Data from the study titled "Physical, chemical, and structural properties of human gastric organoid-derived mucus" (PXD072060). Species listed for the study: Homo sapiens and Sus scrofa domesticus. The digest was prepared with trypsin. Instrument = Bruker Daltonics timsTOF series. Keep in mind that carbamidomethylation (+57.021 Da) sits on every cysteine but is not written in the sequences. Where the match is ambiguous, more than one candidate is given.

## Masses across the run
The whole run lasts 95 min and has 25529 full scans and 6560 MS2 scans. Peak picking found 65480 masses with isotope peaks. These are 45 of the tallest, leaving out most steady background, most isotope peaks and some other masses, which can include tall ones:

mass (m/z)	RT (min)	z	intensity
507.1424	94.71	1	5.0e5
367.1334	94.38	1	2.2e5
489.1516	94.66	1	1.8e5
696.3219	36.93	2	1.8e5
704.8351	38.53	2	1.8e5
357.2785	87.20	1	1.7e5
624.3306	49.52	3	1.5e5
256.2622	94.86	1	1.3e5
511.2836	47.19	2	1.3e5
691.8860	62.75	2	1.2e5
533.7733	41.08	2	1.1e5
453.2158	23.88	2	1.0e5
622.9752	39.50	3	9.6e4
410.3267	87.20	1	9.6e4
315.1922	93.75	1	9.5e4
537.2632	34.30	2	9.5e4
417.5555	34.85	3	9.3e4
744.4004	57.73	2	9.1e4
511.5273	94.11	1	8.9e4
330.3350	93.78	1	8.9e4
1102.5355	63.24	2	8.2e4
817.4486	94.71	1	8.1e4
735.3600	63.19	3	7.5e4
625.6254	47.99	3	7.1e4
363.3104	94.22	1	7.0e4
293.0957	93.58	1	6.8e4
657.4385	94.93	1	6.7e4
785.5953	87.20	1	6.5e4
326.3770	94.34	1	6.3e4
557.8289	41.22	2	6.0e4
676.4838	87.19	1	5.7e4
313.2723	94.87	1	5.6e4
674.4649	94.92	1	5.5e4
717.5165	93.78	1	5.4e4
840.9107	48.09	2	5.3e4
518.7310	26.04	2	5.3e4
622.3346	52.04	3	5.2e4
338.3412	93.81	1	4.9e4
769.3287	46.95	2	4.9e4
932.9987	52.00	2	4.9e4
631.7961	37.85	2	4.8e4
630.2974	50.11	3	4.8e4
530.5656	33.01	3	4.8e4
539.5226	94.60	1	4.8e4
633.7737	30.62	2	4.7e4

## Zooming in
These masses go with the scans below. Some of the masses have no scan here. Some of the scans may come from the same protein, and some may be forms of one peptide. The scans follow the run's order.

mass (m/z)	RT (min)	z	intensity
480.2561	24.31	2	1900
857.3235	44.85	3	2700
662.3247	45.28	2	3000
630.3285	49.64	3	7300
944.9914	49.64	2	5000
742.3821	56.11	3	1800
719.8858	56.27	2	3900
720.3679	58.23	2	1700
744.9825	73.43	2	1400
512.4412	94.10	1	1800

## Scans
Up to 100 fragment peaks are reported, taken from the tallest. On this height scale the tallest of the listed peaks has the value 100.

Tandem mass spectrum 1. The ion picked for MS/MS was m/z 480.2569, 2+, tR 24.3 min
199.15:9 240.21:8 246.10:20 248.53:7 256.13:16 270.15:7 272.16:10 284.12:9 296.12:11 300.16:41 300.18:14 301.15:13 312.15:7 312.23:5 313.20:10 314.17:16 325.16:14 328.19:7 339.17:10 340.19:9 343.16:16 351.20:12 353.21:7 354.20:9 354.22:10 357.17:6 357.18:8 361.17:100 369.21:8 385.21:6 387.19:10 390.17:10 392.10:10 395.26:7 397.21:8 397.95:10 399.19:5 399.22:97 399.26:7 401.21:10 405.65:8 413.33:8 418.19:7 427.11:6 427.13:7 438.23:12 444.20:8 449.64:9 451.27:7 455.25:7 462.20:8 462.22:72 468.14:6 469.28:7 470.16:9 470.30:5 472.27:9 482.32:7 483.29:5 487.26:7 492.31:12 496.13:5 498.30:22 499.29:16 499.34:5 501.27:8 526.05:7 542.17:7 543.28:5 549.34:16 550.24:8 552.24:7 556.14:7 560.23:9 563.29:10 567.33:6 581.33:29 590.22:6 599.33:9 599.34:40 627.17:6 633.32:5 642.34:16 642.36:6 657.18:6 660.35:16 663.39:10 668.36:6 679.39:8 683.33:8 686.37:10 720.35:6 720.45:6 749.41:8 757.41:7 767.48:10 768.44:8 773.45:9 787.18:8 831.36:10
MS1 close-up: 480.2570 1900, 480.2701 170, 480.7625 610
Ions assigned:
361.17  y4
462.22  y5 +T
660.35  y7 +VV
773.45  y8 +L
300.16  b3 +DAL
399.22  b4 +V
498.30  b5 +V
599.34  b6 +T
343.16  y4-H2O
444.20  y5-H2O
543.28  y6-H2O
642.34  y7-H2O
581.33  b6-H2O
749.41  b8-H2O
272.16  a3
470.30  a5
199.15  int VV
256.13  int PAS
270.15  int TPA
312.23  int LVV
Best candidate: DALVVTPASS
Posterior probability: 0.95

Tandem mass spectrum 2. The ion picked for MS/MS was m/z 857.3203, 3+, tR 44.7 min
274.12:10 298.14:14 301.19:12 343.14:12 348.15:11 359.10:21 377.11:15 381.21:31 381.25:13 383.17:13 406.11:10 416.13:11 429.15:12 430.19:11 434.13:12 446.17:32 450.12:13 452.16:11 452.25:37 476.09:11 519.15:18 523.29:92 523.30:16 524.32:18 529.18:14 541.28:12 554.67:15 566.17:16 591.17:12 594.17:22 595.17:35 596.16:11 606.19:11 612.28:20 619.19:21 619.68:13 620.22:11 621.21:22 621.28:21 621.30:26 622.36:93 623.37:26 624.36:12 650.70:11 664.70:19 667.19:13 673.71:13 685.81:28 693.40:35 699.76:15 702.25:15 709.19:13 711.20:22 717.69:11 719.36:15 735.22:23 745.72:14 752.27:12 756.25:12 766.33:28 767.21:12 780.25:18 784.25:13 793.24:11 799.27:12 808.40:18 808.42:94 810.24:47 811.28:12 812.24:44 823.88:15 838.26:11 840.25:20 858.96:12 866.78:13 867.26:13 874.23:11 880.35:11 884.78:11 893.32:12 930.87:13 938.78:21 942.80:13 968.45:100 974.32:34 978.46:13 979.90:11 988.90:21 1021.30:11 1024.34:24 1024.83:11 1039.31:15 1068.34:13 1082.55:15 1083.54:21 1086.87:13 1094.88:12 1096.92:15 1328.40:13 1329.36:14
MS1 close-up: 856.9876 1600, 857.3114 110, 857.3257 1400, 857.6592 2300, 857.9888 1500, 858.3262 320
Ions assigned:
381.21  y3 +YAK
452.25  y4 +A
523.29  y5 +A
622.36  y6 +V
693.40  y7 +A
808.42  y8 +D
968.45  y9 +C
541.28  y10^2 +L
621.28  y11^2 +C
685.81  y12^2 +E
880.35  y16^2
930.87  y17^2 +T
1096.92  y20^2 +GCD
377.11  b3 +DTC
434.13  b4 +G
594.17  b5 +C
709.19  b6 +D
810.24  b7 +T
867.26  b8 +G
1039.31  b10 +GD
1328.40  b12 +CE
612.28  y11-H2O^2
359.10  b3-H2O
416.13  b4-H2O
1021.30  b10-H2O
566.17  a5
274.12  int CL
446.17  int CDAV
595.17  b5 isotope
Best candidate: DTCGCDTGGDCECLCDAVAAYAK with an M+1 precursor
Posterior probability: 0.99

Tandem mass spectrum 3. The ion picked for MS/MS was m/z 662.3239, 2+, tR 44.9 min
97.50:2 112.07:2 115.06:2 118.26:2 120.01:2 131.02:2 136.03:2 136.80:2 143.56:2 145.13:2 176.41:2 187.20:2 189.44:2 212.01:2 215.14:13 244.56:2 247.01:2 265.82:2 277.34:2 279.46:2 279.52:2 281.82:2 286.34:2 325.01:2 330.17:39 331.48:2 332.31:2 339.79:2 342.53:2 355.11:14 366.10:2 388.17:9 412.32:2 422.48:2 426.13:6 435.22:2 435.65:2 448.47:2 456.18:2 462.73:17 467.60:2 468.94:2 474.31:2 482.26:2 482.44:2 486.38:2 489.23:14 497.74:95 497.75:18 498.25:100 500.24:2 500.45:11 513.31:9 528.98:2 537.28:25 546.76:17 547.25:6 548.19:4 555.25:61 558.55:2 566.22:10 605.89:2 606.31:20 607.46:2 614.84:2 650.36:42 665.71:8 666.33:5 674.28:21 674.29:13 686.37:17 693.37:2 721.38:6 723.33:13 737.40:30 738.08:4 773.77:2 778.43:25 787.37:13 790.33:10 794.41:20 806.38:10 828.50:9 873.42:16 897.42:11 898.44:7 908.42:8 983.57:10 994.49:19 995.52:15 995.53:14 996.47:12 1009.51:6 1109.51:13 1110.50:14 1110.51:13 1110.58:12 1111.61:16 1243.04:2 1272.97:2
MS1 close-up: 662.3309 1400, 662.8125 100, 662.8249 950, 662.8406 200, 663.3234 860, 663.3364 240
Ions assigned:
537.28  y4
650.36  y5 +L
737.40  y6 +S
897.42  y7 +C
994.49  y8 +P
497.74  y8^2
1109.51  y9 +D
555.25  y9^2
215.14  b2 +TL
330.17  b3 +D
674.28  b6 +PCS
787.37  b7 +L
489.23  y8-NH3^2
498.25  y8^2 isotope
1110.51  y9 isotope
Best candidate: TLDPCSLNTFR
Posterior probability: 0.99

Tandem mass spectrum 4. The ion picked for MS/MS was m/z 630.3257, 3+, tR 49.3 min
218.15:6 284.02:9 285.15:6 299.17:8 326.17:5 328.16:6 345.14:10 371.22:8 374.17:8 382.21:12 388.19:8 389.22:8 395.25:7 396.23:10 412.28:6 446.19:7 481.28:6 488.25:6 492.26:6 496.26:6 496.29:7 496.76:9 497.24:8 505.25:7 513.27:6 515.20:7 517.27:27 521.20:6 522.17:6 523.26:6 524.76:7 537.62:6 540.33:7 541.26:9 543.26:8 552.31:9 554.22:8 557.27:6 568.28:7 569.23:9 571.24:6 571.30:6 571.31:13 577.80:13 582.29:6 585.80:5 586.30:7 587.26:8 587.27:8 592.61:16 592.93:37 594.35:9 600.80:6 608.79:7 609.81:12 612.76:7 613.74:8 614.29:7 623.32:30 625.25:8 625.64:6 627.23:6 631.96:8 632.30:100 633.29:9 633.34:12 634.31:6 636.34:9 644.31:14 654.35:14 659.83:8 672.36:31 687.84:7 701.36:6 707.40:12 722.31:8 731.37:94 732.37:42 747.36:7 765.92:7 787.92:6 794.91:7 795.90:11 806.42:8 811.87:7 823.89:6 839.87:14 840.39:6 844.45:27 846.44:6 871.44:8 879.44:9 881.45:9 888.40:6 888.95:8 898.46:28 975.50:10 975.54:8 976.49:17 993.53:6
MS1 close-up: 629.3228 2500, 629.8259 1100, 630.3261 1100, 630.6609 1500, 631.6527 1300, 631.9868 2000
Ions assigned:
218.15  y2 +AK
389.22  y4 +GN
517.27  y5 +Q
632.30  y6 +D
731.37  y7 +V
844.45  y8 +L
496.26  y9^2 +F
659.83  y12^2 +TPE
571.31  b5
672.36  b6 +T
898.46  b8 +PE
614.29  y6-H2O
600.80  y11-NH3^2
879.44  y16-H2O^2
654.35  b6-H2O
345.14  int TQD
374.17  int PEF
446.19  int TQDT
Best candidate: ILTQDTPEFLVDQGNAK
Posterior probability: 0.99

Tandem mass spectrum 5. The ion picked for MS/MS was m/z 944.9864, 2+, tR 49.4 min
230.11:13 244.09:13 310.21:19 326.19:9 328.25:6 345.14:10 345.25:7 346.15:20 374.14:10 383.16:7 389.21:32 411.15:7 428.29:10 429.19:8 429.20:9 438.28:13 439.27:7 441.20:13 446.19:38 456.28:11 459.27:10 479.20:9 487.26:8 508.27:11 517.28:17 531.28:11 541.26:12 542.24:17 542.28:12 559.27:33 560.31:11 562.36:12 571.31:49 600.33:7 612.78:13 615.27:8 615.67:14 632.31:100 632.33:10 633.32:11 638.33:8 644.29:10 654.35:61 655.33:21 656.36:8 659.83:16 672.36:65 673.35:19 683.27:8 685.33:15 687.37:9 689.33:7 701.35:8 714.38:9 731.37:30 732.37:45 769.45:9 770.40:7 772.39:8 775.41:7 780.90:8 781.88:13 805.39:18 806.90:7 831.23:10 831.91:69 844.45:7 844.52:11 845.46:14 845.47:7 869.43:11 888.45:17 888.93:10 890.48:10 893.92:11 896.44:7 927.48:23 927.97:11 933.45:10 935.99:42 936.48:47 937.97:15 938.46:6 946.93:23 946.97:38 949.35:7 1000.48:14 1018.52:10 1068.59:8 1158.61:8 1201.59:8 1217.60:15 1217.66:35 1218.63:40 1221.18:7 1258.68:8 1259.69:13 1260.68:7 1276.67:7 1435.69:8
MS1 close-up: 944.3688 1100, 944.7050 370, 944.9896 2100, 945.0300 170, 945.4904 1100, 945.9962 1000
The same neutral mass as scan 4, in a different charge state and at about the same time. Recurring here: scan 4's b5, b6, y4, y5, y6, y7, y8 and y12^2.
Ions assigned:
389.21  y4
517.28  y5 +Q
632.31  y6 +D
731.37  y7 +V
844.45  y8 +L
1217.60  y11 +PEF
659.83  y12^2 +T
831.91  y15^2 +TQD
888.45  y16^2 +L
456.28  b4
571.31  b5 +D
672.36  b6 +T
1158.61  b10
615.27  y6-NH3
487.26  y9-H2O^2
772.39  y14-H2O^2
310.21  b3-H2O
438.28  b4-H2O
654.35  b6-H2O
655.33  b6-NH3
428.29  a4
935.99  prec-H2O^2
936.48  prec-NH3^2
244.09  int QD
446.19  int TQDT
701.35  int PEFLVD
Best candidate: ILTQDTPEFLVDQGNAK
Posterior probability: 0.99

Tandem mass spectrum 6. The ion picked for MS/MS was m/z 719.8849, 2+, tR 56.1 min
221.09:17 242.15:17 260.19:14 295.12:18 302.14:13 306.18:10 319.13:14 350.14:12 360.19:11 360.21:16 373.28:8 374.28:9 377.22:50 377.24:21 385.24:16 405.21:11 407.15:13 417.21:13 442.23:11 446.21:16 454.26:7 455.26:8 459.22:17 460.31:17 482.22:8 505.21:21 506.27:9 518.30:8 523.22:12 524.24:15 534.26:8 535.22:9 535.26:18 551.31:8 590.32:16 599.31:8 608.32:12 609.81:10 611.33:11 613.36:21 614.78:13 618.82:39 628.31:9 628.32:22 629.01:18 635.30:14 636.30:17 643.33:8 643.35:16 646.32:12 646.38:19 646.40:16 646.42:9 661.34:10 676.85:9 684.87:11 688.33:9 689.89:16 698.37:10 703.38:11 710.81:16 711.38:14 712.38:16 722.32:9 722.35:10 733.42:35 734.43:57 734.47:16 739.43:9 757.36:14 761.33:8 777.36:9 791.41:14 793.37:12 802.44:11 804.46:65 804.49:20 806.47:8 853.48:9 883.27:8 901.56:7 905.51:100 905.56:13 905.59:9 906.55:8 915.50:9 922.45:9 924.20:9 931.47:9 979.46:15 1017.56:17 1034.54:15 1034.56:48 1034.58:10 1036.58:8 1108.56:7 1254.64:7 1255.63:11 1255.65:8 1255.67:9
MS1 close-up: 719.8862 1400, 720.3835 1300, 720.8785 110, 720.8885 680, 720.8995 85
Ions assigned:
260.19  y2 +IK
373.28  y3 +L
460.31  y4 +S
646.40  y5 +W
733.42  y6 +S
804.46  y7 +A
905.51  y8 +T
1034.56  y9 +E
599.31  y10^2 +Y
1254.64  y11 +G
242.15  b3 +ALG
405.21  b4 +Y
534.26  b5 +E
635.30  b6 +T
793.37  b8 +AS
979.46  b9 +W
618.82  y11-H2O^2
688.33  b7-H2O
506.27  a5
711.38  prec-NH3^2
302.14  int ETA
350.14  int GYE
1255.63  y11 isotope
Best candidate: ALGYETASWSLIK
Posterior probability: 0.99

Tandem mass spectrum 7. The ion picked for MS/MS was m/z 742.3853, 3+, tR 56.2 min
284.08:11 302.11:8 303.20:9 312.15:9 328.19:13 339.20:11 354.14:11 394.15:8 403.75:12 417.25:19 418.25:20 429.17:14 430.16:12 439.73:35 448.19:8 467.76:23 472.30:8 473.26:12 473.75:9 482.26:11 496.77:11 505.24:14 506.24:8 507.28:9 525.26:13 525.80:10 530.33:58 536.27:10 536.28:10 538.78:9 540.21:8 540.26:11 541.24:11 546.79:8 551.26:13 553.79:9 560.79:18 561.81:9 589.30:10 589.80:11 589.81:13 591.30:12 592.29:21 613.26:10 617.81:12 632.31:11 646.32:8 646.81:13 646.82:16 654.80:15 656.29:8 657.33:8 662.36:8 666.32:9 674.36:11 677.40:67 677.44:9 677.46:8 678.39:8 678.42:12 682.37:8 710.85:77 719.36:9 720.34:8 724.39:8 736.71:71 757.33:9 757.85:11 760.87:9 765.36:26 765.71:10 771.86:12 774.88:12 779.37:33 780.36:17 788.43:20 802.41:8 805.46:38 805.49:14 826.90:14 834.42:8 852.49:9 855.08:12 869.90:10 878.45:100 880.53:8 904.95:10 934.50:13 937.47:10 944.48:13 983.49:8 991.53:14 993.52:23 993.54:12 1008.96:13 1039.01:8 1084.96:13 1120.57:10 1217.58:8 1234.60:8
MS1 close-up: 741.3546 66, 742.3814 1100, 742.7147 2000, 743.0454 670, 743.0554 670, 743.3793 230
Ions assigned:
530.33  y5
677.40  y6 +F
339.20  y6^2
934.50  y8 +QE
467.76  y8^2
646.32  b11^2
774.88  b13^2 +QE
983.49  b17^2
788.43  y7-H2O
312.15  b3-H2O
482.26  b5-H2O
736.71  prec-NH3^3
Best candidate: LESIGQRIACYQEFAAQLK
Posterior probability: 0.55

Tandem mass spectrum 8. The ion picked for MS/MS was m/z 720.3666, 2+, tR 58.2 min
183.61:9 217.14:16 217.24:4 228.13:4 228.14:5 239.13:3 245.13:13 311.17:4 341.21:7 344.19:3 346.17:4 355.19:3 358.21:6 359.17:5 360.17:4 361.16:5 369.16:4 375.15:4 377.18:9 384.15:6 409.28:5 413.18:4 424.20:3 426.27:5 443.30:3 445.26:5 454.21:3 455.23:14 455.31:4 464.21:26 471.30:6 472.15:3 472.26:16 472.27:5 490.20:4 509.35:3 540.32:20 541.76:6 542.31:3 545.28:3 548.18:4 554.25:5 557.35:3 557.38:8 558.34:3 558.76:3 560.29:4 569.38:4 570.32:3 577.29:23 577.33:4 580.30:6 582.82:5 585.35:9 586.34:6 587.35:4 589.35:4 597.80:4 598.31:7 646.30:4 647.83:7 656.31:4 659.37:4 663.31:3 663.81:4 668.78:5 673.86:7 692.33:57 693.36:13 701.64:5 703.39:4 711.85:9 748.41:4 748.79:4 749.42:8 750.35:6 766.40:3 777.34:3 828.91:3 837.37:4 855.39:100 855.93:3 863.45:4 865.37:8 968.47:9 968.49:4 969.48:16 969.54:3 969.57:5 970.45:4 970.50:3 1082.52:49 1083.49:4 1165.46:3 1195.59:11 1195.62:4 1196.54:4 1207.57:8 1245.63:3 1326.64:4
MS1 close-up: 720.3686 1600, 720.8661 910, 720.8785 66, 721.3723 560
Ions assigned:
377.18  y3 +SDR
464.21  y4 +S
577.29  y5 +L
692.33  y6 +D
855.39  y7 +Y
968.47  y8 +L
1082.52  y9 +N
541.76  y9^2
1195.59  y10 +L
598.31  y10^2
1326.64  y11 +M
663.81  y11^2
245.13  b2 +LM
358.21  b3 +L
472.26  b4 +N
585.35  b5 +L
748.41  b6 +Y
359.17  y3-H2O
837.37  y7-H2O
455.23  b4-NH3
217.14  a2
557.35  a5
711.85  prec-NH3^2
228.13  int LN
Best candidate: LMLNLYDLSSDR
Posterior probability: 0.99

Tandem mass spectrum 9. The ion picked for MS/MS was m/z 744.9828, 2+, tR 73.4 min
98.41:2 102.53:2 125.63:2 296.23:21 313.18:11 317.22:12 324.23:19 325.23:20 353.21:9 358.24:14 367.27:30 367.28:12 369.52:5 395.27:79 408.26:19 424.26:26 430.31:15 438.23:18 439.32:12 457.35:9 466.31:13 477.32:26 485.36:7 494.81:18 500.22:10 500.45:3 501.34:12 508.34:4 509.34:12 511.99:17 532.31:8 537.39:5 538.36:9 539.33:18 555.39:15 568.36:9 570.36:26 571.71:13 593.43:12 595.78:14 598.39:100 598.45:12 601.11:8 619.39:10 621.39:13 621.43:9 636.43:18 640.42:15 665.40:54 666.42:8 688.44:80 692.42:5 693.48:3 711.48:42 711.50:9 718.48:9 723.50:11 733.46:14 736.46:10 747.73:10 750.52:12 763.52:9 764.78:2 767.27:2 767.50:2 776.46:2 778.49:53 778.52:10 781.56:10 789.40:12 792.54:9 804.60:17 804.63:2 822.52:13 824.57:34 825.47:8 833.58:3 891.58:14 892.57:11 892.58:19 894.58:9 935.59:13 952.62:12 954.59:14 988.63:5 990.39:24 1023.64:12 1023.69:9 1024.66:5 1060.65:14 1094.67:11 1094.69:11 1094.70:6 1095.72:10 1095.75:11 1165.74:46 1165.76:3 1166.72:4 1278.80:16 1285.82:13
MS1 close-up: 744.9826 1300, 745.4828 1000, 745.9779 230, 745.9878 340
Ions assigned:
317.22  y3 +LGK
430.31  y4 +L
501.34  y5 +A
598.39  y6 +P
711.48  y7 +L
824.57  y8 +I
952.62  y9 +Q
1023.64  y10 +A
1094.69  y11 +A
1165.74  y12 +A
1278.80  y13 +I
688.44  y14^2 +P
324.23  b3 +LPI
395.27  b4 +A
466.31  b5 +A
665.40  b7 +AQ
778.49  b8 +I
891.58  b9 +L
988.63  b10 +P
1285.82  b13 +ALL
935.59  y9-NH3
539.33  y11-NH3^2
296.23  a3
367.27  a4
736.46  prec-NH3^2
424.26  int PIAAA
Best candidate: LPIAAAQILPALLGK
Posterior probability: 0.99

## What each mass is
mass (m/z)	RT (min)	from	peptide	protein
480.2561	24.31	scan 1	DALVVTPASS	BPIFB1
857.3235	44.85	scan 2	DTCGCDTGGDCECLCDAVAAYAK with an M+1 precursor	Mucin 6, oligomeric mucus/gel-forming (A0A4X1VXK3)
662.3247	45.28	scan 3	TLDPCSLNTFR	Mucin 6, oligomeric mucus/gel-forming (A0A4X1VXK3)
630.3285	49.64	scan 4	ILTQDTPEFLVDQGNAK	BPIFB1
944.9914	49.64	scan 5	ILTQDTPEFLVDQGNAK	BPIFB1
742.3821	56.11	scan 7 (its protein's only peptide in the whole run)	LESIGQRIACYQEFAAQLK (uncertain)	PREX1, if the peptide is right (rests on one peptide)
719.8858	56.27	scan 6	ALGYETASWSLIK	BPIFB1
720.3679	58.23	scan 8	LMLNLYDLSSDR	BPIFB1
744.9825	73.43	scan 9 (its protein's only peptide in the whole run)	LPIAAAQILPALLGK	TCN1 (rests on one peptide)
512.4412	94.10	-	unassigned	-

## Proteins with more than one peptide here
- Scans 1, 4, 5, 6 and 8: 4 peptides of BPI fold containing family B member 1 (BPIFB1, A0A8D1KXC5, Sus scrofa). These scans cover residues 337-353, 392-403 and 450-472 of its 472 residues.
- Scans 2 and 3: 2 peptides of Mucin 6, oligomeric mucus/gel-forming (A0A4X1VXK3, Sus scrofa). These scans cover residues 1036-1046 and 1081-1103 of its 2787 residues.